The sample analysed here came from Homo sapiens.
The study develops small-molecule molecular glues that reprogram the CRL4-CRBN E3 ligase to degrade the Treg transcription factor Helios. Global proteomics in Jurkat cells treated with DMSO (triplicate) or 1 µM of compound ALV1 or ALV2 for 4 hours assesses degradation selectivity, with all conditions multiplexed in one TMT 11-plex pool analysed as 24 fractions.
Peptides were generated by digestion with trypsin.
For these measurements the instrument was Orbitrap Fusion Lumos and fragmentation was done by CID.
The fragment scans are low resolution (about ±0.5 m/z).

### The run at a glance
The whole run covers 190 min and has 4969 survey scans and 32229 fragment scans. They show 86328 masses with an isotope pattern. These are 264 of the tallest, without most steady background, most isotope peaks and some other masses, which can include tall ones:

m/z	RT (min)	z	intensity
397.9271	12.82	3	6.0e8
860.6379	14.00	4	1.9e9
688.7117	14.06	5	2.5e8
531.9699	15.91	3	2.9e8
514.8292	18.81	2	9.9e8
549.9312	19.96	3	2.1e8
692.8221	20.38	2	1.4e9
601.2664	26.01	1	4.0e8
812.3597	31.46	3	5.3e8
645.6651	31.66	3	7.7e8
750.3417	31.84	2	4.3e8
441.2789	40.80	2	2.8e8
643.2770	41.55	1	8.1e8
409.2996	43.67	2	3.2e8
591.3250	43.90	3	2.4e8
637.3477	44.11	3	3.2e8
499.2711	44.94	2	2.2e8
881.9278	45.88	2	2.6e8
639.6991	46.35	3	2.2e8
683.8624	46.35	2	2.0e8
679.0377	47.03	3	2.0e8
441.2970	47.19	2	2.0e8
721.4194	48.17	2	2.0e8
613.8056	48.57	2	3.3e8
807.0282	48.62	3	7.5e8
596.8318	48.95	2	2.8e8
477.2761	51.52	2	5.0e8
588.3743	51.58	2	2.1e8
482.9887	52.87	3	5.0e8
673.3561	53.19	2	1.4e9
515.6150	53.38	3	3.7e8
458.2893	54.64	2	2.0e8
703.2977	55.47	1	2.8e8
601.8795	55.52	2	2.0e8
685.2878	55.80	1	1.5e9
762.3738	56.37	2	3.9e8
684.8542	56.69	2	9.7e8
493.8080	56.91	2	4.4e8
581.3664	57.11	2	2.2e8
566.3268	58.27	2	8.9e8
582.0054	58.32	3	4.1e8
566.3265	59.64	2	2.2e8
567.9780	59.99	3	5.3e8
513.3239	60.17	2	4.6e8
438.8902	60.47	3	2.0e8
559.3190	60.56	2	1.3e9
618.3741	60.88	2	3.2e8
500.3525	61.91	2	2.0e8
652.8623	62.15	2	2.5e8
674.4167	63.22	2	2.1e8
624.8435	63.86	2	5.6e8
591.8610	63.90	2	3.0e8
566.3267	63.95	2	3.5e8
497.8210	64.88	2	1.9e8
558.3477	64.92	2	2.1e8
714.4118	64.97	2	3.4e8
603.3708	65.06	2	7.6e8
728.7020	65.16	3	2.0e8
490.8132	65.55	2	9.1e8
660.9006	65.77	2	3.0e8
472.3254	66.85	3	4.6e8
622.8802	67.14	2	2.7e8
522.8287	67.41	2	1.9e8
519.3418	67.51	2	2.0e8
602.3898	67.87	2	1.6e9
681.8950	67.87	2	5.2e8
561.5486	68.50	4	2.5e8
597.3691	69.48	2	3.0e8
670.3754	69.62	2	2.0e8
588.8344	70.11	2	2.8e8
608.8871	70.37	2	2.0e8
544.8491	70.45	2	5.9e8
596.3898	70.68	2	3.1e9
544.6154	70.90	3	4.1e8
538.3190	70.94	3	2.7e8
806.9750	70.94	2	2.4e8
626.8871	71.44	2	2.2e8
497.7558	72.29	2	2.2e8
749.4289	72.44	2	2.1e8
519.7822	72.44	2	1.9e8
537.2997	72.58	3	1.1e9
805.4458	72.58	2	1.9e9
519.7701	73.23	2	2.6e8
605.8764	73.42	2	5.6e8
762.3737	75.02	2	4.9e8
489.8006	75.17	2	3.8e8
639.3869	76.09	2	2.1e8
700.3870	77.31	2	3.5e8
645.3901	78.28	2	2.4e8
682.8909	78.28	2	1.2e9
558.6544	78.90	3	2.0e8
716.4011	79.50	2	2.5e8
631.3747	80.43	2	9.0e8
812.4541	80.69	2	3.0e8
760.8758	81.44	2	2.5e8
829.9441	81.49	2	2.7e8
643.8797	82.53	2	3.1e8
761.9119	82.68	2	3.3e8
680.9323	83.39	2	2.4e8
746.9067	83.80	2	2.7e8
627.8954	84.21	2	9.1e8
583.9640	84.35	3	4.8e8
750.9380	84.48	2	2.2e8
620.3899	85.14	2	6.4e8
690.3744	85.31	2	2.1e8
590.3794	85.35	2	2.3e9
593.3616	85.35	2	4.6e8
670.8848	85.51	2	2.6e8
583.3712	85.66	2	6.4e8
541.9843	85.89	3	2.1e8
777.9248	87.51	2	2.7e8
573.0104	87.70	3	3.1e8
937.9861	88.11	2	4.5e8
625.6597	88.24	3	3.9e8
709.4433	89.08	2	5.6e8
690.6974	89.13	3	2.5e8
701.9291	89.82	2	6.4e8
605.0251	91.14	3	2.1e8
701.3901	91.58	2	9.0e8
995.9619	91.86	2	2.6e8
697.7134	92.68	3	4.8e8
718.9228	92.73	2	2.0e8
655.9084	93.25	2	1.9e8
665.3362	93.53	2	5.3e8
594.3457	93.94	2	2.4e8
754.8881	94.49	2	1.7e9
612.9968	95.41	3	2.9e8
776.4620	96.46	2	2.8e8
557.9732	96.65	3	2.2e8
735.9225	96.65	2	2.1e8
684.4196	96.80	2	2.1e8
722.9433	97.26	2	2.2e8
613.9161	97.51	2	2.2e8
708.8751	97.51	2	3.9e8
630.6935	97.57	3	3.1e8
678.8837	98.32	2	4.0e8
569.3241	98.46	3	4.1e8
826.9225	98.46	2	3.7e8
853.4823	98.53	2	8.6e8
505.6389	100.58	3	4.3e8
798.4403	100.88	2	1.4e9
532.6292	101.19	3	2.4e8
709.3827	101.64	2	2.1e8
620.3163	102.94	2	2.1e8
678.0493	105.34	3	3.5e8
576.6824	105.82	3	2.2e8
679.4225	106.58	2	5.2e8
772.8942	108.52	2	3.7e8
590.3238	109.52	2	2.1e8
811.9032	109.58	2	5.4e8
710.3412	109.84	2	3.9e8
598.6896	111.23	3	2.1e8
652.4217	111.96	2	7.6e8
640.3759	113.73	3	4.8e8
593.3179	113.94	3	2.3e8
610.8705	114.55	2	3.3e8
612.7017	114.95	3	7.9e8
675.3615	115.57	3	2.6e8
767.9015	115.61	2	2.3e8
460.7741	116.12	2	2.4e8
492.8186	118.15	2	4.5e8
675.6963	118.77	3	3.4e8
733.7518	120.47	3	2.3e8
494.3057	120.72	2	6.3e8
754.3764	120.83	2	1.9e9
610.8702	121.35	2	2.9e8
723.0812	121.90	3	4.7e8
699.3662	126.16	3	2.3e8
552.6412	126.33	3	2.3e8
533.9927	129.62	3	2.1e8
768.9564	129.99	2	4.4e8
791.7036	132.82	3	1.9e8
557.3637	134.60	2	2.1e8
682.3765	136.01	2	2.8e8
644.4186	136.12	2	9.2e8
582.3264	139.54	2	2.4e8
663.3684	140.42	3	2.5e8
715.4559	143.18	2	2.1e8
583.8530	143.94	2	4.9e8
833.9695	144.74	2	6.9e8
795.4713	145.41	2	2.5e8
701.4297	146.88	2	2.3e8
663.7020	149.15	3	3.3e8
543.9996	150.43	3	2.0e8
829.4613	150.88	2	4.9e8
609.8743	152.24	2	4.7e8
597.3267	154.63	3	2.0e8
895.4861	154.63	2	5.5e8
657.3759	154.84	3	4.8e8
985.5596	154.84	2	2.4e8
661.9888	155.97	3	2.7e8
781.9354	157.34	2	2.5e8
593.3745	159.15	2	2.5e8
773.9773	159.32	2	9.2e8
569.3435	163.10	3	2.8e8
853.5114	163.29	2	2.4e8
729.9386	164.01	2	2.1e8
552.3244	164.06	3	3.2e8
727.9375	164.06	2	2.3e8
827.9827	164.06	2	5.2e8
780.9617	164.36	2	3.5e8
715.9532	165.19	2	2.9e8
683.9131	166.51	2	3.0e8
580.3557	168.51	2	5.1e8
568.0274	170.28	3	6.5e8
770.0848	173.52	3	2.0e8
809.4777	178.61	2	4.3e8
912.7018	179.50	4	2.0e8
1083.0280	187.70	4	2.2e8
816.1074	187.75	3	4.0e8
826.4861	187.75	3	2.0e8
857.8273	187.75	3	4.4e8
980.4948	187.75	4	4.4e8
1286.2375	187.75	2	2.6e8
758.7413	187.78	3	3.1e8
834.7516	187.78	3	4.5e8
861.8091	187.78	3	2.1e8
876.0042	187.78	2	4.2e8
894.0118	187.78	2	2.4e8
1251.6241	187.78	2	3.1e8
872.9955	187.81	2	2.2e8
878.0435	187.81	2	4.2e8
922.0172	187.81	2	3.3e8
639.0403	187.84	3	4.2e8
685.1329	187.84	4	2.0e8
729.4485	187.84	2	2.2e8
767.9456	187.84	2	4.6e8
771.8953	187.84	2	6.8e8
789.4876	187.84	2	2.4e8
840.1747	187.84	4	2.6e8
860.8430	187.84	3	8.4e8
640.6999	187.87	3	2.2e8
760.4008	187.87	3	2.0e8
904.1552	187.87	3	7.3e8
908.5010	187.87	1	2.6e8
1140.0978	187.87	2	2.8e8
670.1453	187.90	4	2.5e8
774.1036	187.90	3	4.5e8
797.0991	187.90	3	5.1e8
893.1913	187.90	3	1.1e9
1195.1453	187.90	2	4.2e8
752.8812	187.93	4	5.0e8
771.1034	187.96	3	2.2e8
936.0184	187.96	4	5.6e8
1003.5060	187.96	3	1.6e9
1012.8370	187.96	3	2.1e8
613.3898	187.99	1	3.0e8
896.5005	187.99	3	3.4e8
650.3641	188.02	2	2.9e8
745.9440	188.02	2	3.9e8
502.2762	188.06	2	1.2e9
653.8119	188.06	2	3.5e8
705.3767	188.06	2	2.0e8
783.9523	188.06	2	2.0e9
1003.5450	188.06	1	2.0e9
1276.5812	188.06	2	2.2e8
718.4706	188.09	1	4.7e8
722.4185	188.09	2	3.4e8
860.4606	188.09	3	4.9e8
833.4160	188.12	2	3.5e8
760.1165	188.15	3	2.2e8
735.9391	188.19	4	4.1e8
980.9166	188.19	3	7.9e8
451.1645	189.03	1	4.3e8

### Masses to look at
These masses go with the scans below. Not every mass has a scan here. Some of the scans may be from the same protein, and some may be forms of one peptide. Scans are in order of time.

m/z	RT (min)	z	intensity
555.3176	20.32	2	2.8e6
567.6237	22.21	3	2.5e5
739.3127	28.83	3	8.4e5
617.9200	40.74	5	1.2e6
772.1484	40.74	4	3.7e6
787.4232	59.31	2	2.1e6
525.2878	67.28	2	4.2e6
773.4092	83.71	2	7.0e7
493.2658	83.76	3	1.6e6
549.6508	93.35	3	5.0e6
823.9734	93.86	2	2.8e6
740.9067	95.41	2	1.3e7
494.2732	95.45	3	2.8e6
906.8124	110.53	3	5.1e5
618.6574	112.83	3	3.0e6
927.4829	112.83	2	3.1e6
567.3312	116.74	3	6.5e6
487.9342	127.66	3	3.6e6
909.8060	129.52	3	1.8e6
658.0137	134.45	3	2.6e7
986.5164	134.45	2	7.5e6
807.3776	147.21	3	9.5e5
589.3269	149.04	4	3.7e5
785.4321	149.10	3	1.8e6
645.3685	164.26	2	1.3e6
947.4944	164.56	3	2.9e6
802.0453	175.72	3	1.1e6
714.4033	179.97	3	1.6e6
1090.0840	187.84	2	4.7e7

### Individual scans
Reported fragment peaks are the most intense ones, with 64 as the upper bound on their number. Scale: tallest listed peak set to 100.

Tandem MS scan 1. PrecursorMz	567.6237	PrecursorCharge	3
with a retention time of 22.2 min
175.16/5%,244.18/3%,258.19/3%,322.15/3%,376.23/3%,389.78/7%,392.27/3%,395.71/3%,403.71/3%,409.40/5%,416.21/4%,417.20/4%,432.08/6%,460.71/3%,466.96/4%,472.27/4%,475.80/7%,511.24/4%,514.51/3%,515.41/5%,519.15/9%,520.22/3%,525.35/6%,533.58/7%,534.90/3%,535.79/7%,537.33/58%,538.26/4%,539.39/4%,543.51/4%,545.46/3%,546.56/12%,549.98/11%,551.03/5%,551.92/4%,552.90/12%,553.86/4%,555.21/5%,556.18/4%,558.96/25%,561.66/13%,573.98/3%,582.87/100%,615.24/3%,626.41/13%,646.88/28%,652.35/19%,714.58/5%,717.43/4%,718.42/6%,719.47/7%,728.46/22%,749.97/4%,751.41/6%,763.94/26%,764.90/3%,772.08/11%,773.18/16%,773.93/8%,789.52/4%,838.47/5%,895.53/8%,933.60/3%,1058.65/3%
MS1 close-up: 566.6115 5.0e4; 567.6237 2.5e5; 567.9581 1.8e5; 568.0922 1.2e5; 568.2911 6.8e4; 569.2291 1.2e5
Annotated peaks: 175.16: y1 | 376.23: y6++ | 392.27: y3-NH3 | 409.40: y3 | 475.80: b6++ | 515.41: b2 | 525.35: b7++ | 537.33: y4 | 538.26: y4 13C | 561.66: precursor-H2O+++ | 582.87: b8++ | 626.41: b3-NH3 | 646.88: b9++ | 652.35: y5 | 728.46: b10++ | 751.41: y6 | 763.94: b11++ | 838.47: y7 | 895.53: y8 | 1058.65: y9
Hits:
  (tmt)-REQYGSVDQYAR (prob. 99%)
Source protein: HEAT repeat-containing protein 6 (HEATR6, Q6AI08)

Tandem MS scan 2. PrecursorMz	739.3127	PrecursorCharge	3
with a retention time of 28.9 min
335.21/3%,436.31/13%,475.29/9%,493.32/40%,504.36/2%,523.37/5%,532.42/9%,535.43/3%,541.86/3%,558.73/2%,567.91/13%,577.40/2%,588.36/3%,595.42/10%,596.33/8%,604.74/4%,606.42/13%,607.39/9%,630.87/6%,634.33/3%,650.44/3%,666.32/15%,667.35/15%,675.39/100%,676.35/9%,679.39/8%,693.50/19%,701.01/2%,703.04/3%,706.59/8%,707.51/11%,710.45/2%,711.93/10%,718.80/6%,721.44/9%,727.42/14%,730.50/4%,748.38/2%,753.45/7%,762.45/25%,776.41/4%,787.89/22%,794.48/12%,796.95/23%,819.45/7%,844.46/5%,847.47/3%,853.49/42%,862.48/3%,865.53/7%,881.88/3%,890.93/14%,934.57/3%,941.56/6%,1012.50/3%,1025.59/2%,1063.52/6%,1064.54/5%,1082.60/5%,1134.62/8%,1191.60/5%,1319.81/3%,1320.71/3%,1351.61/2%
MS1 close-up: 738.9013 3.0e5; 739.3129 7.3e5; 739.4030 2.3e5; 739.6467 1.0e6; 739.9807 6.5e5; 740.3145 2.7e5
Annotated peaks: 335.21: y2 | 436.31: y3 | 475.29: y4-H2O | 493.32: y4 | 504.36: y9-H2O++ | 532.42: b8++ | 541.86: y10++ | 567.91: b9++ | 577.40: y11++ | 588.36: y5-H2O | 606.42: y5 | 634.33: b3 | 675.39: y6-H2O | 693.50: y6 | 711.93: b12++ | 748.38: b5 | 753.45: b13-H2O++ | 762.45: b13++ | 776.41: y7-H2O | 794.48: y7 | 796.95: b14-H2O++ | 819.45: b6 | 853.49: b15-H2O++ | 862.48: b15++ | 865.53: y8 | 890.93: b16++ | 934.57: b7 | 941.56: b17++ | 1012.50: b18-H2O++ | 1025.59: y9 | 1063.52: b8 | 1082.60: y10 | 1134.62: b9 | 1191.60: b10 | 1351.61: b11
Hits:
  (tmt)-DC(cam)EGGADEAGC(cam)ATSLGTC(cam)R (prob. 99%)
Source protein: Isoform 2 of Low-density lipoprotein receptor-related protein 8 (LRP8, Q14114-2)

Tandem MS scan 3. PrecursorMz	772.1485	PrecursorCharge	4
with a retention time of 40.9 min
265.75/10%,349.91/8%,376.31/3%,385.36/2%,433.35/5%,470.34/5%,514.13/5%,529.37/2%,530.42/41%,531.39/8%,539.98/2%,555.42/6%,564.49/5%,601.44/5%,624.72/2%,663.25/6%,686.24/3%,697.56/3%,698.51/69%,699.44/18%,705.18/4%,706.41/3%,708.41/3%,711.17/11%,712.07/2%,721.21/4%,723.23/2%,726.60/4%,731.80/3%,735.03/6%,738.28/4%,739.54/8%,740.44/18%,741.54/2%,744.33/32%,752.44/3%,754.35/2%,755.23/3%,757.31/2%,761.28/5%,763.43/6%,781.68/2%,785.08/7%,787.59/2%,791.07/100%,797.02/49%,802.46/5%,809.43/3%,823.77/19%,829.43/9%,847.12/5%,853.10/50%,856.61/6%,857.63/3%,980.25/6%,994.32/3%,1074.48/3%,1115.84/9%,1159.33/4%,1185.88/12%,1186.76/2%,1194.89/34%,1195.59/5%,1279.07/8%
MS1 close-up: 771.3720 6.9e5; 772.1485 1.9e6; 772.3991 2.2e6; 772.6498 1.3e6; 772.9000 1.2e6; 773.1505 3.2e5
Annotated peaks: 265.75: y3++ | 349.91: y5++ | 376.31: y1 | 385.36: y6++ | 433.35: y2 | 470.34: b8++ | 530.42: y3 | 531.39: y3 13C | 564.49: b10++ | 601.44: y4 | 698.51: y5 | 699.44: y5 13C | 711.17: b20+++ | 726.60: b13++ | 744.33: b21+++ | 755.23: b14++ | 797.02: b23+++ | 802.46: b7 | 823.77: b15++ | 829.43: b24+++ | 853.10: b25+++ | 856.61: y7 | 857.63: y7 13C | 980.25: y18++ | 994.32: b18++ | 1115.84: b21++ | 1159.33: b22++ | 1185.88: b23-H2O++ | 1194.89: b23++ | 1279.07: b25++
Hits:
  (tmt)-AQASGSAHSTPNLGHPEDSGVSAPAPGK(tmt) (prob. 99%)
Source protein: E3 ubiquitin-protein ligase BRE1B (RNF40, O75150)

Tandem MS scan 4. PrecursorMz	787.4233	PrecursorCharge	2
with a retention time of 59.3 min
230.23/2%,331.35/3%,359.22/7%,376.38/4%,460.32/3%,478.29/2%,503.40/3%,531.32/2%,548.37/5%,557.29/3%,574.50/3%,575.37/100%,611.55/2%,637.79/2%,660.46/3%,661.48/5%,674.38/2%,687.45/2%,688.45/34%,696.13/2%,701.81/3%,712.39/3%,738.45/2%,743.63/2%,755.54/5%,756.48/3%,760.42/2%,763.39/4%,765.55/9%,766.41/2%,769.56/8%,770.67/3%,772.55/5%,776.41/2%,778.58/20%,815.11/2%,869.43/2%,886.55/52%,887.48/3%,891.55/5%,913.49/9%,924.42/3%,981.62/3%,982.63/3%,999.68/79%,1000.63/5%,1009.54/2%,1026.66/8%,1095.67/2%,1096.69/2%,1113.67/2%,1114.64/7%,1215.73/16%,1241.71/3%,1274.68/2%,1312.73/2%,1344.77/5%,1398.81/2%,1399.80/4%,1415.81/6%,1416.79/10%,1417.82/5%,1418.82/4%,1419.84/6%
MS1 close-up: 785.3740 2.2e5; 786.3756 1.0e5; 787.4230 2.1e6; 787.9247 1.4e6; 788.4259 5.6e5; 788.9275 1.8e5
Annotated peaks: 359.22: b1 | 460.32: b2 | 548.37: y5 | 557.29: b3-H2O | 575.37: b3 | 660.46: a4 | 661.48: y6 | 688.45: b4 | 772.55: y7-NH3 | 778.58: precursor-H2O++ | 869.43: y8-NH3 | 886.55: y8 | 887.48: y8 13C | 913.49: b6 | 981.62: y9-H2O | 999.68: y9 | 1000.63: y9 13C | 1026.66: b7 | 1095.67: b8-H2O | 1113.67: b8 | 1114.64: y10 | 1215.73: y11 | 1241.71: b9 | 1312.73: b10 | 1399.80: b11
Hits:
  (tmt)-ETDIPQLSQASR (prob. 99%)
Source protein: Homeobox and leucine zipper protein Homez (HOMEZ, Q8IX15)

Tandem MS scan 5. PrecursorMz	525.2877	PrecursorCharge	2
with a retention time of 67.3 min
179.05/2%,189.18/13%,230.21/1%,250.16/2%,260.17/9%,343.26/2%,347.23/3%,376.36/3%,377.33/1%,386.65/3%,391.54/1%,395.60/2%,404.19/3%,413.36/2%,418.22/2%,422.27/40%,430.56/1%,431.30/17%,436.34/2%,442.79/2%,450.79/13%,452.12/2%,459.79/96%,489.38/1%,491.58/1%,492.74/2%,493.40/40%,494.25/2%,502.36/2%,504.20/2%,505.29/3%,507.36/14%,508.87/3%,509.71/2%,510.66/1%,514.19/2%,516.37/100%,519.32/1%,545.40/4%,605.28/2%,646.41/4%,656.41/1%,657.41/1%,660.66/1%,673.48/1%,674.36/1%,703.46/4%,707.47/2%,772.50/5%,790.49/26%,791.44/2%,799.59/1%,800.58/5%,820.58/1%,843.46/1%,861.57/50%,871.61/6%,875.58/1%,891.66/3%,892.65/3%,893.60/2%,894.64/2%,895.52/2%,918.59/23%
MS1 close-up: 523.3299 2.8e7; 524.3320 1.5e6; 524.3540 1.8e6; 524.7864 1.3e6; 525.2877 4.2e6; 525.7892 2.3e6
Annotated peaks: 189.18: y2 | 260.17: y3 | 343.26: b1 | 347.23: y4 | 404.19: y5 | 413.36: b2-NH3 | 505.29: y6 | 516.37: precursor-H2O++ | 545.40: b3 | 646.41: b4 | 703.46: b5 | 772.50: b6-H2O | 790.49: b6 | 791.44: b6 13C | 861.57: b7 | 918.59: b8
Hits:
  (tmt)-ISDTGSAGL (prob. 99%)
Source protein: Protein disulfide-isomerase A3 (PDIA3, P30101)

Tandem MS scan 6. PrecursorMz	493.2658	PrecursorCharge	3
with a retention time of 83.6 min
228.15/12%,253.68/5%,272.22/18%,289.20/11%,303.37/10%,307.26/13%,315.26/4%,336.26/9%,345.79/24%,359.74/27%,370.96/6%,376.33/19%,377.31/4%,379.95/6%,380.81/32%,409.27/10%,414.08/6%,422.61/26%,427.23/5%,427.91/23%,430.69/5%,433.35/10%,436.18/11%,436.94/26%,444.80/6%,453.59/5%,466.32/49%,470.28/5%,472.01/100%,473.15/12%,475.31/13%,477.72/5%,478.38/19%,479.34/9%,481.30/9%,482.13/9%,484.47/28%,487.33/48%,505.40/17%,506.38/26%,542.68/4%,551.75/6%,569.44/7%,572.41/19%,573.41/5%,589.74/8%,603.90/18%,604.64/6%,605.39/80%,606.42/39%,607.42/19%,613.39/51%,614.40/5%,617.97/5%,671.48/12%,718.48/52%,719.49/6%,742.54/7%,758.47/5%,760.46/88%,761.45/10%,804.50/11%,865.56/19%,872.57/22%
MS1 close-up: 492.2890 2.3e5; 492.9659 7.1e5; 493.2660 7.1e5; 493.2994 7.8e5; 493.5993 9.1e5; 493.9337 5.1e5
Annotated peaks: 272.22: y2 | 307.26: y5++ | 380.81: y6++ | 409.27: y3 | 433.35: b5++ | 466.32: y4 | 506.38: b2 | 603.90: b8++ | 605.39: b3 | 606.42: b3 13C | 613.39: y5 | 614.40: y5 13C | 718.48: b4 | 719.49: b4 13C | 760.46: y6 | 761.45: y6 13C | 865.56: b5
Hits:
  (tmt)-EM(ox)VIFFGHPR (prob. 99%)
Source protein: Kelch repeat and BTB domain-containing protein 7 (KBTBD7, Q8WVZ9) (or a close relative)

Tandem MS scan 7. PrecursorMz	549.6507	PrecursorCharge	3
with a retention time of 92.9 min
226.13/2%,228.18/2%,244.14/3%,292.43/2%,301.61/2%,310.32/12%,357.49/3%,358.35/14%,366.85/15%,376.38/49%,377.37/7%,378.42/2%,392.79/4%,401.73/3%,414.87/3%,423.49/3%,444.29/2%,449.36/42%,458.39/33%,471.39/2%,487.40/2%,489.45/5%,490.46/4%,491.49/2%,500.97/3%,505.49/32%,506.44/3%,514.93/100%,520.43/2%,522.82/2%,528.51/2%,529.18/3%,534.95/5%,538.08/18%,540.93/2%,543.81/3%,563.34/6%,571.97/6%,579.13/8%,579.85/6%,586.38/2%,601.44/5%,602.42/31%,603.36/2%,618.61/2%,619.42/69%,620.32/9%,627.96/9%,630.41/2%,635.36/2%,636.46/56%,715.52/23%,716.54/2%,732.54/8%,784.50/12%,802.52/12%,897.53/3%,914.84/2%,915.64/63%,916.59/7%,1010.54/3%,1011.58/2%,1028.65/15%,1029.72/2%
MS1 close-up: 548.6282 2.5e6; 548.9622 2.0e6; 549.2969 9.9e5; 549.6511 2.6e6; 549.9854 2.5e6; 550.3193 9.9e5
Annotated peaks: 310.32: y3++ | 358.35: y1-H2O or b4++ | 366.85: y4++ | 376.38: y1 | 377.37: y1 13C | 392.79: b5-H2O++ | 401.73: b5++ | 423.49: y5++ | 449.36: b6-H2O++ | 458.39: b6++ | 471.39: b2 | 505.49: y2 | 506.44: y2 13C | 514.93: b7++ | 571.97: b8++ | 601.44: y3-H2O | 602.42: y3-NH3 | 603.36: y3-NH3 13C | 619.42: y3 | 620.32: y3 13C | 636.46: b9++ | 715.52: b4 | 716.54: b4 13C | 732.54: y4 | 784.50: b5-H2O | 802.52: b5 | 897.53: b6-H2O | 915.64: b6 | 916.59: b6 13C | 1028.65: b7 | 1029.72: b7 13C
Hits:
  (tmt)-IQDESLINEK(tmt) (prob. 99%)
Source protein: Serine/threonine-protein phosphatase 6 regulatory ankyrin repeat subunit B (ANKRD44, Q8N8A2)

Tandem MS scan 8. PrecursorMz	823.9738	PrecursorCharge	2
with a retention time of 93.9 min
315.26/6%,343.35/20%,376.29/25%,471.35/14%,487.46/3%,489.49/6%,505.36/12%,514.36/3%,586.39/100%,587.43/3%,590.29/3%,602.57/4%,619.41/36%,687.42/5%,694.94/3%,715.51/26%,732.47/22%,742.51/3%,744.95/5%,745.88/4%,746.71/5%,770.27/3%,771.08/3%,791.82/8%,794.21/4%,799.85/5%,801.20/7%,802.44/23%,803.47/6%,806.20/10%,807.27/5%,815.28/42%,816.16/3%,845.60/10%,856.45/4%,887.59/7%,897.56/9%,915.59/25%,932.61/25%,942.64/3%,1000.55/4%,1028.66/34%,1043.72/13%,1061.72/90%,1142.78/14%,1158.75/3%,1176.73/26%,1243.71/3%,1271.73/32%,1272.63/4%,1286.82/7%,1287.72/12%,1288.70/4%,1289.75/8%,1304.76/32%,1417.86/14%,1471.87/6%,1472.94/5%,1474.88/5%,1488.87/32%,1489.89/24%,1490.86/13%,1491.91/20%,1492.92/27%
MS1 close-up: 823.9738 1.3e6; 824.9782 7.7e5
Same neutral mass as scan 7, at another charge. Recurring here: that scan's b2, b5, b6, b7, y1, y2, y3 and y4.
Annotated peaks: 315.26: a1 | 343.35: b1 | 376.29: y1 | 471.35: b2 | 487.46: y2-H2O | 505.36: y2 | 586.39: b3 | 587.43: b3 13C | 619.41: y3 | 687.42: a4 | 715.51: b4 or y4-NH3 | 732.47: y4 | 802.44: b5 | 803.47: b5 13C | 815.28: precursor-H2O++ | 845.60: y5 | 887.59: a6 | 897.56: b6-H2O | 915.59: b6 | 932.61: y6 | 1000.55: a7 | 1028.66: b7 | 1043.72: y7-H2O | 1061.72: y7 | 1142.78: b8 | 1158.75: y8-H2O | 1176.73: y8 | 1243.71: a9 | 1271.73: b9 | 1272.63: b9 13C | 1286.82: y9-H2O | 1287.72: y9-NH3 | 1288.70: y9-NH3 13C | 1304.76: y9
Hits:
  (tmt)-IQDESLINEK(tmt) (prob. 99%)
Source protein: Serine/threonine-protein phosphatase 6 regulatory ankyrin repeat subunit B (ANKRD44, Q8N8A2)

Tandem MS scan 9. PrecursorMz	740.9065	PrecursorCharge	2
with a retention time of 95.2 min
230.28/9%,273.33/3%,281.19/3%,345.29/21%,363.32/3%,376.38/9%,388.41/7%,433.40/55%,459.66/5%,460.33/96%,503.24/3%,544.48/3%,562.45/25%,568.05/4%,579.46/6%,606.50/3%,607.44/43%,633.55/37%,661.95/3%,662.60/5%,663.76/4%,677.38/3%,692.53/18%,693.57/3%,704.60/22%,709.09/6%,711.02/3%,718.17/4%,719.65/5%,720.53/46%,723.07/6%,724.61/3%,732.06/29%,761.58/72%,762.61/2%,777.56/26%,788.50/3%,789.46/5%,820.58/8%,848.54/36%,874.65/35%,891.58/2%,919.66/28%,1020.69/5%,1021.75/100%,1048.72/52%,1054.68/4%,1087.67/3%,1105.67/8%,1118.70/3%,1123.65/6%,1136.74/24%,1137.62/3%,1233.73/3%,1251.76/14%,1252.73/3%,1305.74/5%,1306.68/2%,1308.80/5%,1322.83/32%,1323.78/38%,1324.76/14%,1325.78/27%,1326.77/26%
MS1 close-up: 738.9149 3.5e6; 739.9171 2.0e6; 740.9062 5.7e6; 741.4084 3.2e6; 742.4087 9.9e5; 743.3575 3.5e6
Annotated peaks: 345.29: b1 | 376.38: y1 | 433.40: y2 | 460.33: b2 | 544.48: y3-H2O | 562.45: y3 | 579.46: a3 | 607.44: b3 | 633.55: y4 | 692.53: a4 | 704.60: y5 | 720.53: b4 | 732.06: precursor-H2O++ | 761.58: y6 | 762.61: y6 13C | 777.56: b5 | 820.58: a6 | 848.54: b6 | 874.65: y7 | 891.58: a7 | 919.66: b7 | 1020.69: a8 | 1021.75: y8 | 1048.72: b8 | 1087.67: b9-H2O | 1105.67: b9 | 1118.70: y9-H2O | 1136.74: y9 | 1137.62: y9 13C
Hits:
  (tmt)-DDFLGAAEGK(tmt) (prob. 99%)
Source protein: Cell division cycle-associated protein 2 (CDCA2, Q69YH5)

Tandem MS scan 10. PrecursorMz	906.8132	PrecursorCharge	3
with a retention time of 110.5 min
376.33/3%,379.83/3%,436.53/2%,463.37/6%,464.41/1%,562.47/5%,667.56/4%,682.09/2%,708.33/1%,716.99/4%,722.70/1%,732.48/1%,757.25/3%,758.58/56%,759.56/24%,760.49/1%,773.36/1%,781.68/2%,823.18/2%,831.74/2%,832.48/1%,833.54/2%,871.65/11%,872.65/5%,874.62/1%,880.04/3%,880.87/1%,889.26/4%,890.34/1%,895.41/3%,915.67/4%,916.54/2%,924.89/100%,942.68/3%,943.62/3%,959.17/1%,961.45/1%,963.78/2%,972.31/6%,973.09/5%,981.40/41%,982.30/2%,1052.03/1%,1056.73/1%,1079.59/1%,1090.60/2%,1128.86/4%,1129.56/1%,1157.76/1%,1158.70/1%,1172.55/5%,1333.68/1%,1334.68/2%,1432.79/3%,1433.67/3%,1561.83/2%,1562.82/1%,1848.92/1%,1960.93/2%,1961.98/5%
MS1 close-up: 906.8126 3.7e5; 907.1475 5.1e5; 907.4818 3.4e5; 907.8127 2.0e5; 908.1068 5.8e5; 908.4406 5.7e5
Annotated peaks: 376.33: y1 | 379.83: y5++ | 463.37: y2 | 464.41: y2 13C | 562.47: y3 | 667.56: b11++ | 716.99: b12++ | 732.48: b5 | 758.58: y5 | 759.56: y5 13C | 781.68: b13++ | 823.18: b14-H2O++ | 833.54: b6 | 871.65: y6 | 872.65: y6 13C | 889.26: b15++ | 924.89: b16++ | 942.68: y7 | 981.40: b17++ | 1056.73: y8 | 1090.60: b9 | 1128.86: b20++ | 1157.76: y9 | 1158.70: y9 13C | 1333.68: b11 | 1432.79: b12 | 1561.83: b13 | 1562.82: b13 13C
Hits:
  (tmt)-GSEQTTGAENEVETNALPVVSK(tmt) (prob. 99%)
Source protein: Claspin (CLSPN, Q9HAW4)

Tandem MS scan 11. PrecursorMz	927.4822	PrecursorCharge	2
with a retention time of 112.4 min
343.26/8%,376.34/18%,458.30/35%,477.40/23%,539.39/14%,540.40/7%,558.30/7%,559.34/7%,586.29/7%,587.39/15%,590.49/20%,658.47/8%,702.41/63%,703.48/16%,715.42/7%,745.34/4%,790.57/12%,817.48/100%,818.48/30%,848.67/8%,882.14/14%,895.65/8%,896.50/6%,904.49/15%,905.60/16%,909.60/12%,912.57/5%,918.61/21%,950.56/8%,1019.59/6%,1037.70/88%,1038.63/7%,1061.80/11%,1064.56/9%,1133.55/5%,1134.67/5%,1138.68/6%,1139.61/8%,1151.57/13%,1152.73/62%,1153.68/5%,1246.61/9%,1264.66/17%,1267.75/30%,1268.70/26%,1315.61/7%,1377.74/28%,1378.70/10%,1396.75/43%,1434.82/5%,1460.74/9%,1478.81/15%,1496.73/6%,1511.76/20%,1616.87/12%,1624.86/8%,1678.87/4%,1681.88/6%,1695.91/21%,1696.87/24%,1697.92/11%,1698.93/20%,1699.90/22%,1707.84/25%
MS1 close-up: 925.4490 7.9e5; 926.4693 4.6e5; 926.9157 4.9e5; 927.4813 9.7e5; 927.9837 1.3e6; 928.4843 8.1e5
Annotated peaks: 343.26: b1 | 376.34: y1 | 458.30: b2 | 477.40: y2 | 559.34: a3 | 587.39: b3 | 590.49: y3 | 702.41: b4 | 790.57: y5 | 817.48: b5 | 818.48: b5 13C | 904.49: b6 | 918.61: precursor-H2O++ | 950.56: y6 | 1019.59: y7-H2O | 1037.70: y7 | 1038.63: y7 13C | 1064.56: b7 | 1133.55: b8-H2O | 1151.57: b8 | 1152.73: y8 | 1153.68: y8 13C | 1246.61: b9-H2O | 1264.66: b9 | 1267.75: y9 | 1268.70: y9 13C | 1377.74: b10 | 1378.70: b10 13C | 1396.75: y10 | 1460.74: b11-H2O | 1478.81: b11 | 1511.76: y11
Hits:
  (tmt)-LDEDDSC(cam)SLLTK(tmt) (prob. 99%)
Source protein: Claspin (CLSPN, Q9HAW4)

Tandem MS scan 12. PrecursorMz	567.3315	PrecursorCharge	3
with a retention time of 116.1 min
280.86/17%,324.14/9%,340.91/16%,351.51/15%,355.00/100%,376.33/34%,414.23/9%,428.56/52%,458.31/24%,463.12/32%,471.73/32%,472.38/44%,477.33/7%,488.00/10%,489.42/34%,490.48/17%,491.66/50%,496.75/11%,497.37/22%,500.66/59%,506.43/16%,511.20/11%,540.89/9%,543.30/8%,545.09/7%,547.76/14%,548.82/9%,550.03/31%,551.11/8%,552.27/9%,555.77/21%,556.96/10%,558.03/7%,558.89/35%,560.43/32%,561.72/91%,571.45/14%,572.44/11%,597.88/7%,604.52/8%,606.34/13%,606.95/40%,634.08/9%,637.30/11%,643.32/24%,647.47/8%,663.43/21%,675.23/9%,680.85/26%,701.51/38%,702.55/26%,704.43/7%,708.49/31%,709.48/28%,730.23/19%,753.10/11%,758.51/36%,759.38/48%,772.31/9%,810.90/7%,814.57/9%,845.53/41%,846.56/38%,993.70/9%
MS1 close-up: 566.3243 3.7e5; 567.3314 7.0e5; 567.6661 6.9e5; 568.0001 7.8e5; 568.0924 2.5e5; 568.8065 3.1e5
Annotated peaks: 351.51: y4++ | 355.00: b4++ | 376.33: y1 | 428.56: b5++ | 458.31: b2 | 471.73: b6++ | 488.00: y7-H2O++ | 489.42: y2 | 496.75: y7++ | 500.66: b7++ | 561.72: precursor-H2O+++ | 571.45: b3 | 604.52: y3 | 606.34: b9++ | 701.51: y4 | 708.49: b4 | 758.51: y5 | 845.53: y6
Hits:
  (tmt)-EVLHFSGPDLK(tmt) (prob. 99%)
Source protein: DNA repair protein XRCC3 (XRCC3, O43542)

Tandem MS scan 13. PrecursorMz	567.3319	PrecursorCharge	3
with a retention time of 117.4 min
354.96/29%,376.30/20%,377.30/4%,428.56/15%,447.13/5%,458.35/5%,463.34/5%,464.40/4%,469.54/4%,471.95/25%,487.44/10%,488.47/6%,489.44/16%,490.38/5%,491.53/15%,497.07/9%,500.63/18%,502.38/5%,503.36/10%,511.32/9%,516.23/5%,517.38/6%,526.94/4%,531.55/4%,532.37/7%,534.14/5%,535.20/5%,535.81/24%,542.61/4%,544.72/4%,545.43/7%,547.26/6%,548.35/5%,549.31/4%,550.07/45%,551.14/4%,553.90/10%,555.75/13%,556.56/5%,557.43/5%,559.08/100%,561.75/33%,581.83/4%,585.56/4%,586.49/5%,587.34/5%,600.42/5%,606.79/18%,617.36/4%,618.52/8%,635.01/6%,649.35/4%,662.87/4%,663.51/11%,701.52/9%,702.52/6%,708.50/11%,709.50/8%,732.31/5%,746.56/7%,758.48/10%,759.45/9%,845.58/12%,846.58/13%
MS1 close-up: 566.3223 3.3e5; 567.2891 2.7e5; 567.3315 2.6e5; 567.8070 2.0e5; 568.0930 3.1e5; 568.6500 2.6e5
The same precursor as scan 12. Shared peaks include that scan's b6++, b7++, y1, y2, y4, y5, y6 and y7++.
Annotated peaks: 354.96: b4++ | 376.30: y1 | 377.30: y1 13C | 428.56: b5++ | 458.35: b2 | 471.95: b6++ | 489.44: y2 | 490.38: y2 13C | 491.53: b7-H2O++ | 497.07: y7++ | 500.63: b7++ | 561.75: precursor-H2O+++ | 586.49: y3-H2O | 701.52: y4 | 708.50: b4 | 758.48: y5 | 845.58: y6
Hits:
  (tmt)-EVLHFSGPDLK(tmt) (prob. 99%)
Source protein: DNA repair protein XRCC3 (XRCC3, O43542)

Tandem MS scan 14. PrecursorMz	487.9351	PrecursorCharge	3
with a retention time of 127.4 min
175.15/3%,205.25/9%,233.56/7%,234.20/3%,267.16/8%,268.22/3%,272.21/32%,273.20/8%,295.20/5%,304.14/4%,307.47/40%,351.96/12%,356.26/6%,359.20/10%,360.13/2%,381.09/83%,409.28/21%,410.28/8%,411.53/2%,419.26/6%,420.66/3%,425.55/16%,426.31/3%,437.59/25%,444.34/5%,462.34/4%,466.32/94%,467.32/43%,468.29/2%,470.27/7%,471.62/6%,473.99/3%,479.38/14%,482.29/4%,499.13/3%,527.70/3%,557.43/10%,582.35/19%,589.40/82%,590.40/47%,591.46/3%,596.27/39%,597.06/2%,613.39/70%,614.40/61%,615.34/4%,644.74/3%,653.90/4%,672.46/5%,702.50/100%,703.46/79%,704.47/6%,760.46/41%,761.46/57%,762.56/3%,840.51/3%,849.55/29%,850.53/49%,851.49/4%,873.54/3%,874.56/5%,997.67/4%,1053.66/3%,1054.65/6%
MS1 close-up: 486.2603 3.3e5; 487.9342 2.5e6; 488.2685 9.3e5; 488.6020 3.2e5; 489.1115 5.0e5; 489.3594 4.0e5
Compared with scan 6, the neutral mass is about 15.99 Da lighter. Shared peaks include scan 6's y2, y3, y4, y5, y5++, y6 and y6++. Shifted by that mass, divided by the ion's charge: scan 6's b3 to 589.40, b4 to 702.50, b5 to 849.55, b5++ to 425.55, b8++ to 596.27.
Annotated peaks: 175.15: y1 | 205.25: y3++ or y5+++ | 272.21: y2 | 307.47: y5++ | 351.96: b4++ | 359.20: b1 | 360.13: b1 13C | 381.09: y6++ | 409.28: y3 | 425.55: b5++ | 437.59: y7++ | 462.34: a2 | 466.32: y4 | 589.40: b3 | 596.27: b8++ | 613.39: y5 | 702.50: b4 | 760.46: y6 | 849.55: b5 | 873.54: y7 | 1053.66: b7
Hits:
  (tmt)-EMVIFFGHPR (prob. 99%)
Source protein: Kelch repeat and BTB domain-containing protein 7 (KBTBD7, Q8WVZ9) (or a close relative)

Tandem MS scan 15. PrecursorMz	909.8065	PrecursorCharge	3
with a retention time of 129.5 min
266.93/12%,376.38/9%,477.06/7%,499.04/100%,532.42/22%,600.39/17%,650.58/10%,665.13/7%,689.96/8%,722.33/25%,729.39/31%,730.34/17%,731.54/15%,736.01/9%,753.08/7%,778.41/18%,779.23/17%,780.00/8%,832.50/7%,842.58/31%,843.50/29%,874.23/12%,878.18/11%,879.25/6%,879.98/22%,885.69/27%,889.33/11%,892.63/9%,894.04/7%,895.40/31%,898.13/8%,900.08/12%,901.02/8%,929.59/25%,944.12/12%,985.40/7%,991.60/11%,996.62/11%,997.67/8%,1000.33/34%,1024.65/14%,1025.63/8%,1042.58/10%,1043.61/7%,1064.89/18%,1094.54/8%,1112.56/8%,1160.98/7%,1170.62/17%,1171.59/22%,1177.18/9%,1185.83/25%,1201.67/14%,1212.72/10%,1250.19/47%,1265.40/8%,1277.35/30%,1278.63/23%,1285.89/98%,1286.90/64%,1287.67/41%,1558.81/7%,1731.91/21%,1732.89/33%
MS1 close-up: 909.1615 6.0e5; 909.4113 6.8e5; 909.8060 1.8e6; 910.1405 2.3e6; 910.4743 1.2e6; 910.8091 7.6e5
Annotated peaks: 266.93: y2++ | 376.38: y1 | 499.04: y6++ | 532.42: y2 | 600.39: b3 | 650.58: y9++ | 729.39: b4 | 730.34: b4 13C | 736.01: y11++ | 832.50: y5-NH3 | 842.58: b5 | 900.08: y14++ | 929.59: b6 | 996.62: y6 | 997.67: y6 13C | 1000.33: y16++ | 1024.65: b7-H2O | 1025.63: b7-H2O 13C | 1042.58: b7 | 1043.61: b7 13C | 1064.89: y17++ | 1094.54: y7-NH3 | 1170.62: b8 | 1212.72: y8 | 1731.91: b14
Hits:
  (tmt)-PC(cam)LELSLQSGNSTDFTTDRK(tmt) (prob. 99%)
Source protein: Claspin (CLSPN, Q9HAW4)

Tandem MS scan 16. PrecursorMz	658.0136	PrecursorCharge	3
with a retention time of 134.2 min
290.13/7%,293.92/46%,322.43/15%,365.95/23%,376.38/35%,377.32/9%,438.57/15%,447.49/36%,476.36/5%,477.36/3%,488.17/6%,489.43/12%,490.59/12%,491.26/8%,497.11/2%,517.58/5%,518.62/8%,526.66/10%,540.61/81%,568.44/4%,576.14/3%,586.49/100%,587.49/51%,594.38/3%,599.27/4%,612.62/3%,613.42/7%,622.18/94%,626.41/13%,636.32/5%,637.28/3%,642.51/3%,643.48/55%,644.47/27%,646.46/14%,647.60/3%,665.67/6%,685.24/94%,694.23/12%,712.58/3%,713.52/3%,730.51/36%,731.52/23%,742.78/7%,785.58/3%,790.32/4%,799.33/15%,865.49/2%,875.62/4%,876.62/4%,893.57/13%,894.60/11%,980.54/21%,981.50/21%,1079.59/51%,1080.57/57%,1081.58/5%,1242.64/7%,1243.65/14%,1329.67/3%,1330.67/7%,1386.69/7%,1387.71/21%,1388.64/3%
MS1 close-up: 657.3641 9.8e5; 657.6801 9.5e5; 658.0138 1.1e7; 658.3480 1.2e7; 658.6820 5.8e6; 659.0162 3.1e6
Annotated peaks: 293.92: y3++ | 322.43: y4++ | 365.95: y5++ | 376.38: y1 | 438.57: y6-H2O++ | 447.49: y6++ | 476.36: b2 | 489.43: y2 | 497.11: y7++ | 540.61: b7++ | 568.44: y3-H2O | 586.49: y3 | 587.49: y3 13C | 622.18: b8++ | 626.41: y4-NH3 | 636.32: b3 | 643.48: y4 | 644.47: y4 13C | 694.23: b10++ | 712.58: y5-H2O | 713.52: y5-NH3 | 730.51: y5 | 799.33: b12++ | 865.49: b5 | 875.62: y6-H2O | 893.57: y6 | 980.54: b6 | 1079.59: b7 | 1242.64: b8 | 1329.67: b9 | 1386.69: b10
Hits:
  (tmt)-FVC(cam)NDDVYSGPLK(tmt) (prob. 99%)
Source protein: Cation-independent mannose-6-phosphate receptor (IGF2R, P11717)

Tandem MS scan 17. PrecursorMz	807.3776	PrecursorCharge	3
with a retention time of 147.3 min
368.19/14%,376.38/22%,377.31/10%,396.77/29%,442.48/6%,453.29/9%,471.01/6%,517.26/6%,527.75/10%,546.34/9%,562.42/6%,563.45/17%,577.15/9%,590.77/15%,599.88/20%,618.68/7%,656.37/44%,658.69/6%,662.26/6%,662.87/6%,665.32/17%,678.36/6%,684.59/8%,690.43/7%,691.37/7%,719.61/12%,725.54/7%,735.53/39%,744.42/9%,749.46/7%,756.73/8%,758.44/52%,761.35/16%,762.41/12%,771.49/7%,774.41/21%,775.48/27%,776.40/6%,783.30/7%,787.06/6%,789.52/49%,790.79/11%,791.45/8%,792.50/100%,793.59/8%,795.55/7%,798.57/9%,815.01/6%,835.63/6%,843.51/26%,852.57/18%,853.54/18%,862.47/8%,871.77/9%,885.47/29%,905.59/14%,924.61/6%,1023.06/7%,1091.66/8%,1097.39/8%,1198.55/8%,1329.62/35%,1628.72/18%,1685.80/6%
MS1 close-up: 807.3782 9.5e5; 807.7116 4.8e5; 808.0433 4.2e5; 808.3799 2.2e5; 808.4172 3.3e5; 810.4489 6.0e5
Annotated peaks: 368.19: y4++ | 376.38: y1 | 396.77: y5++ | 453.29: y6++ | 546.34: y7++ | 590.77: b8-H2O++ | 599.88: b8++ | 656.37: b9-H2O++ | 665.32: b9++ | 725.54: b4 | 735.53: y4 | 749.46: b10-H2O++ | 758.44: b10++ | 774.41: y5-H2O | 775.48: y5-NH3 | 776.40: y5-NH3 13C | 792.50: y5 | 793.59: y5 13C | 815.01: b11++ | 843.51: b12++ | 885.47: b5 | 905.59: y6 | 1023.06: b15++ | 1091.66: y7 | 1198.55: b8 | 1329.62: b9 | 1628.72: b11 | 1685.80: b12
Hits:
  (tmt)-YTC(cam)AC(cam)PDTMWLGPDM(ox)K(tmt) (prob. 99%)
Source protein: Isoform 2 of Low-density lipoprotein receptor-related protein 8 (LRP8, Q14114-2) (or a close relative)

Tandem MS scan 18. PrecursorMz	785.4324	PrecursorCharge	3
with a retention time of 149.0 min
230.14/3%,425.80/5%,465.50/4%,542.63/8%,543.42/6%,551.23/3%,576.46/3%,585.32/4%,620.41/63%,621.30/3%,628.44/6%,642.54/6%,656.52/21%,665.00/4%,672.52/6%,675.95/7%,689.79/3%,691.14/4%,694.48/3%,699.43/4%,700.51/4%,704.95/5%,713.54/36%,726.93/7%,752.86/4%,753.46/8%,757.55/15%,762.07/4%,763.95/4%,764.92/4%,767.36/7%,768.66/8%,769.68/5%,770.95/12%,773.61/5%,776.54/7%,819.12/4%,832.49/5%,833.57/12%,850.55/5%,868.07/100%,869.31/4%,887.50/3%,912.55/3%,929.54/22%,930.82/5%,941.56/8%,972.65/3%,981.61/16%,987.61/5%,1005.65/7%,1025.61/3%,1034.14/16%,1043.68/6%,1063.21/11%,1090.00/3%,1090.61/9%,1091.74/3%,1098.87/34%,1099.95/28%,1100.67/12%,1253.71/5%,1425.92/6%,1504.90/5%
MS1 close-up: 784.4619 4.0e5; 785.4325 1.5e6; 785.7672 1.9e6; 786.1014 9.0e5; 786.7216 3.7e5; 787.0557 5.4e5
Annotated peaks: 425.80: b5++ | 620.41: y5 | 621.30: y5 13C | 656.52: b10++ | 675.95: y12++ | 694.48: b4 | 713.54: b11++ | 762.07: b12++ | 833.57: b5-NH3 | 850.55: b5 | 868.07: b14++ | 887.50: y16++ | 912.55: y8-NH3 | 929.54: y8 | 941.56: b15++ | 981.61: y18++ | 987.61: b7-NH3 | 1005.65: b16++ | 1034.14: b17++ | 1043.68: y9 | 1090.61: b18++ | 1253.71: y11 | 1425.92: b11
Hits:
  (tmt)-YTSLRPGPPLNPPDFQGLR (prob. 99%)
Source protein: Centrobin (CNTROB, Q8N137)

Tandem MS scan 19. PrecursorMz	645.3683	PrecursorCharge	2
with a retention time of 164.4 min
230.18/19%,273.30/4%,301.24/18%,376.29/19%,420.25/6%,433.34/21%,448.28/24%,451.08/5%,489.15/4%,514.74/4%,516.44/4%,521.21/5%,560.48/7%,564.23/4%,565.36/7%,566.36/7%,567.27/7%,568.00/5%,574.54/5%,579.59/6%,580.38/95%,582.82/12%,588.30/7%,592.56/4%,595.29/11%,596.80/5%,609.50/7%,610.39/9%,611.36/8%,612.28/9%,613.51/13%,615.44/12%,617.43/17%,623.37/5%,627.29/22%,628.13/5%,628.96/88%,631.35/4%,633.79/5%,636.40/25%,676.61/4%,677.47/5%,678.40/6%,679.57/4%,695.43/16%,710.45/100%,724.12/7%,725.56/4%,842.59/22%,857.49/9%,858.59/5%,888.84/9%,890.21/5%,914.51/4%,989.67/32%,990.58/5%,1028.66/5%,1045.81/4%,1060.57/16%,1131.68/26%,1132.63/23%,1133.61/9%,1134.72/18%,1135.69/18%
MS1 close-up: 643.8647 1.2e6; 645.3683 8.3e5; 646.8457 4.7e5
Annotated peaks: 273.30: a1 | 301.24: b1 | 376.29: y1 | 420.25: a2 | 433.34: y2 | 448.28: b2 | 580.38: y3 | 595.29: b3 | 636.40: precursor-H2O++ | 677.47: y4-H2O | 678.40: y4-NH3 | 695.43: y4 | 710.45: b4 | 842.59: y5 | 857.49: b5 | 858.59: b5 13C | 914.51: b6 | 989.67: y6 | 990.58: y6 13C
Hits:
  (tmt)-AFFDFGK(tmt) (prob. 99%)
Source protein: Mitochondrial ribonuclease P catalytic subunit (PRORP, O15091)

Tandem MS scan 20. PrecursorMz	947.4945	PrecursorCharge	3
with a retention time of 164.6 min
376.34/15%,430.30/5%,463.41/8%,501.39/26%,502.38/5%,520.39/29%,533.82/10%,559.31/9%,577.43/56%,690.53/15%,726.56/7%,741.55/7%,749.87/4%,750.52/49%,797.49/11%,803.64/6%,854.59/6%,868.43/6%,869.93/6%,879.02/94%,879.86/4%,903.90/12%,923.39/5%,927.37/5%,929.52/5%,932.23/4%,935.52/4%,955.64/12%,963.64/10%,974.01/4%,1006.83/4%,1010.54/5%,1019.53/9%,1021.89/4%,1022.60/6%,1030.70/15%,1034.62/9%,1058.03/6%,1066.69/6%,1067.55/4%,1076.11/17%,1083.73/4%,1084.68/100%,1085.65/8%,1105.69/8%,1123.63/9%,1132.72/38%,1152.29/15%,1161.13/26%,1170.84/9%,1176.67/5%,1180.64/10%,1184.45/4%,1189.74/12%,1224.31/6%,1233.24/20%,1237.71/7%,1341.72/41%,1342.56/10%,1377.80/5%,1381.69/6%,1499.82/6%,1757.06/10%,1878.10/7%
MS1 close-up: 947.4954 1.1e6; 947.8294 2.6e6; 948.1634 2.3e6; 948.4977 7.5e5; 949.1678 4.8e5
Annotated peaks: 376.34: y1 | 430.30: b2 | 463.41: y2 | 501.39: b3 | 520.39: y3 | 577.43: y4 | 690.53: y5 | 726.56: b5 | 741.55: y13-H2O++ | 750.52: y13++ | 797.49: b6 | 803.64: y6 | 854.59: b7 | 868.43: b15++ | 869.93: y15-H2O++ | 879.02: y15++ | 903.90: b16++ | 955.64: b8 | 963.64: y7 | 1010.54: b18-H2O++ | 1019.53: b18++ | 1022.60: y18++ | 1034.62: y8 | 1058.03: y19++ | 1066.69: b9-H2O | 1067.55: b9-H2O 13C | 1076.11: b19++ | 1084.68: b9 | 1085.65: b9 13C | 1105.69: y9 | 1123.63: b20-H2O++ | 1132.72: b20++ | 1152.29: b21-H2O++ | 1161.13: b21++ | 1170.84: y21++ | 1176.67: y10 | 1180.64: b22-H2O++ | 1189.74: b22++ | 1224.31: b23-H2O++ | 1233.24: b23++ | 1341.72: b11 | 1342.56: b11 13C | 1499.82: y13 | 1757.06: y15 | 1878.10: b17
Hits:
  (tmt)-SLAPQAGTEPC(cam)PPEAAAC(cam)LLGGSK(tmt) (prob. 99%)
Source protein: Cation-independent mannose-6-phosphate receptor (IGF2R, P11717)

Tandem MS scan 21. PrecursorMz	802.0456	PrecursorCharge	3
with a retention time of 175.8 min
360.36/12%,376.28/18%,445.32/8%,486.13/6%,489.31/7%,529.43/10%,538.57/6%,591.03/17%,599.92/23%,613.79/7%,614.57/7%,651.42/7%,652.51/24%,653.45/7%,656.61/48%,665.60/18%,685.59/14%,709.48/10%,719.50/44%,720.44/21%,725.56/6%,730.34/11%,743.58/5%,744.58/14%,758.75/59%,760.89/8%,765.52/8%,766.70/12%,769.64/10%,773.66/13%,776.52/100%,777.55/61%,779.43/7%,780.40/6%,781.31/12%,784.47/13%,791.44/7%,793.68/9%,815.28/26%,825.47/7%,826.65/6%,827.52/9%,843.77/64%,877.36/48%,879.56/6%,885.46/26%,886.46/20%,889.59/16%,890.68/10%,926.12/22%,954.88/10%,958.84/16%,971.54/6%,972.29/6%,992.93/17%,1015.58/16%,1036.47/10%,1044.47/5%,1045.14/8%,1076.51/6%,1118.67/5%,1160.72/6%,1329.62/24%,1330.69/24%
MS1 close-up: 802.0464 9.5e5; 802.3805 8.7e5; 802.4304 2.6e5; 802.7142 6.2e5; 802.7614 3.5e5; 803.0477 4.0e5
Compared with scan 17, this peptide measures about 16.00 Da lighter. Recurring here: scan 17's b5, b8++, b9, b9++, b10++, b11++, b12++ and y1. Moved by the same mass, divided by the ion's charge: scan 17's y4 to 719.50, y4++ to 360.36, y5 to 776.52, y6 to 889.59, y6++ to 445.32.
Annotated peaks: 360.36: y4++ | 376.28: y1 | 445.32: y6++ | 489.31: y2-H2O | 538.57: y7++ | 591.03: b8-H2O++ | 599.92: b8++ | 656.61: b9-H2O++ | 665.60: b9++ | 719.50: y4 | 720.44: y4 13C | 725.56: b4 | 758.75: b10++ | 776.52: y5 | 777.55: y5 13C | 815.28: b11++ | 843.77: b12++ | 885.46: b5 | 889.59: y6 | 890.68: y6 13C | 1329.62: b9 | 1330.69: b9 13C
Hits:
  (tmt)-YTC(cam)AC(cam)PDTMWLGPDMK(tmt) (prob. 90%)
Source protein: Isoform 2 of Low-density lipoprotein receptor-related protein 8 (LRP8, Q14114-2) (or a close relative)

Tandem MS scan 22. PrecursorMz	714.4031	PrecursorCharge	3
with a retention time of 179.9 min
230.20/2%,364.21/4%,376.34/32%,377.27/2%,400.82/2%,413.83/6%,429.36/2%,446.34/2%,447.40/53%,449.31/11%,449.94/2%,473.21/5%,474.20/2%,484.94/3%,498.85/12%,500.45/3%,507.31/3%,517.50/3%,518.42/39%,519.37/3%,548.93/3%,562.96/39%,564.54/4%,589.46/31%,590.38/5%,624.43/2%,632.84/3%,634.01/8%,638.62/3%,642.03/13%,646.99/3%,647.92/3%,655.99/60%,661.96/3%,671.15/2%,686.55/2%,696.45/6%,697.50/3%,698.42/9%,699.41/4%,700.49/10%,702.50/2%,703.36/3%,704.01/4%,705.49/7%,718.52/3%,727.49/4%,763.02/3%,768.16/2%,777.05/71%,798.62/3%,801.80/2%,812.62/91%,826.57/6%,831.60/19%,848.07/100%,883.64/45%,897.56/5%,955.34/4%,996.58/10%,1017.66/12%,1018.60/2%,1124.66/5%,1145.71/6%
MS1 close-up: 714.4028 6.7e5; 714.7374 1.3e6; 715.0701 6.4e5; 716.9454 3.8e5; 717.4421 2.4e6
Annotated peaks: 376.34: y1 | 377.27: y1 13C | 413.83: b5++ | 429.36: y2-H2O | 447.40: y2 | 449.31: b6++ | 498.85: b7++ | 518.42: y3 | 519.37: y3 13C | 562.96: b8++ | 589.46: y4 | 655.99: b9++ | 700.49: y5-H2O | 718.52: y5 | 727.49: b4 | 812.62: b12++ | 826.57: b5 | 831.60: y6 | 848.07: b13++ | 883.64: b14++ | 897.56: b6 | 996.58: b7 | 1017.66: y7 | 1018.60: y7 13C | 1124.66: b8 | 1145.71: y8
Hits:
  (tmt)-TVC(cam)HVAVQWLEAAAK(tmt) (prob. 99%)
Source protein: Kelch repeat and BTB domain-containing protein 7 (KBTBD7, Q8WVZ9)

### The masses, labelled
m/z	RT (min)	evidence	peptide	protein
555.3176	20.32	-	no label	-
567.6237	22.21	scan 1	(tmt)-REQYGSVDQYAR	HEATR6
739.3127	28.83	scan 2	(tmt)-DC(cam)EGGADEAGC(cam)ATSLGTC(cam)R	LRP8
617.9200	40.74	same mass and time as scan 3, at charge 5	(tmt)-AQASGSAHSTPNLGHPEDSGVSAPAPGK(tmt)	RNF40
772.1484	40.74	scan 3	(tmt)-AQASGSAHSTPNLGHPEDSGVSAPAPGK(tmt)	RNF40
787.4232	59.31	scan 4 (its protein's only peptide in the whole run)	(tmt)-ETDIPQLSQASR	HOMEZ (rests on one peptide)
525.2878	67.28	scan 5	(tmt)-ISDTGSAGL	PDIA3
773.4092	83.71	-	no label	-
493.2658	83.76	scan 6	(tmt)-EM(ox)VIFFGHPR	KBTBD7 (or a close relative)
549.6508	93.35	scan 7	(tmt)-IQDESLINEK(tmt)	ANKRD44
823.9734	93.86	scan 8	(tmt)-IQDESLINEK(tmt)	ANKRD44
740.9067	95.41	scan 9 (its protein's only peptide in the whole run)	(tmt)-DDFLGAAEGK(tmt)	CDCA2 (rests on one peptide)
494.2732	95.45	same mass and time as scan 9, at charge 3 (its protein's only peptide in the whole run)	(tmt)-DDFLGAAEGK(tmt)	CDCA2 (rests on one peptide)
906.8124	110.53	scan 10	(tmt)-GSEQTTGAENEVETNALPVVSK(tmt)	CLSPN
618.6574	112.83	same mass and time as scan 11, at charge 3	(tmt)-LDEDDSC(cam)SLLTK(tmt)	CLSPN
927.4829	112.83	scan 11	(tmt)-LDEDDSC(cam)SLLTK(tmt)	CLSPN
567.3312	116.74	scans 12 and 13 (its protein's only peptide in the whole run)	(tmt)-EVLHFSGPDLK(tmt)	XRCC3 (rests on one peptide)
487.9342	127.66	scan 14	(tmt)-EMVIFFGHPR	KBTBD7 (or a close relative)
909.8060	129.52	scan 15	(tmt)-PC(cam)LELSLQSGNSTDFTTDRK(tmt)	CLSPN
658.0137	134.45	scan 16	(tmt)-FVC(cam)NDDVYSGPLK(tmt)	IGF2R
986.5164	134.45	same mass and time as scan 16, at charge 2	(tmt)-FVC(cam)NDDVYSGPLK(tmt)	IGF2R
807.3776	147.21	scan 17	(tmt)-YTC(cam)AC(cam)PDTMWLGPDM(ox)K(tmt)	LRP8 (or a close relative)
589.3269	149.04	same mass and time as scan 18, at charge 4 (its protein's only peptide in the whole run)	(tmt)-YTSLRPGPPLNPPDFQGLR	CNTROB (rests on one peptide)
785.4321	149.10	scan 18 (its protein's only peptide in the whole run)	(tmt)-YTSLRPGPPLNPPDFQGLR	CNTROB (rests on one peptide)
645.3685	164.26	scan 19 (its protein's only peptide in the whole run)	(tmt)-AFFDFGK(tmt)	PRORP (rests on one peptide)
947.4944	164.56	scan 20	(tmt)-SLAPQAGTEPC(cam)PPEAAAC(cam)LLGGSK(tmt)	IGF2R
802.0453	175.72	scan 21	(tmt)-YTC(cam)AC(cam)PDTMWLGPDMK(tmt)	LRP8 (or a close relative)
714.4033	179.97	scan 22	(tmt)-TVC(cam)HVAVQWLEAAAK(tmt)	KBTBD7
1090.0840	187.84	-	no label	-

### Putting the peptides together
- Scans 2, 17 and 21: 2 peptides of Isoform 2 of Low-density lipoprotein receptor-related protein 8 (LRP8, Q14114-2). These scans cover residues 153-171 and 588-603 of its 700 residues. 1 of the peptides could also come from a close relative.
- Scans 6, 14 and 22: 2 peptides of Kelch repeat and BTB domain-containing protein 7 (KBTBD7, Q8WVZ9). These scans cover residues 238-252 and 344-353 of its 684 residues. 1 of the peptides could also come from a close relative.
- Scans 10, 11 and 15: 3 peptides of Claspin (CLSPN, Q9HAW4). These scans cover residues 130-149, 364-385 and 757-768 of its 1339 residues.
- Scans 16 and 20: 2 peptides of Cation-independent mannose-6-phosphate receptor (IGF2R, P11717). These scans cover residues 1040-1052 and 1410-1433 of its 2491 residues.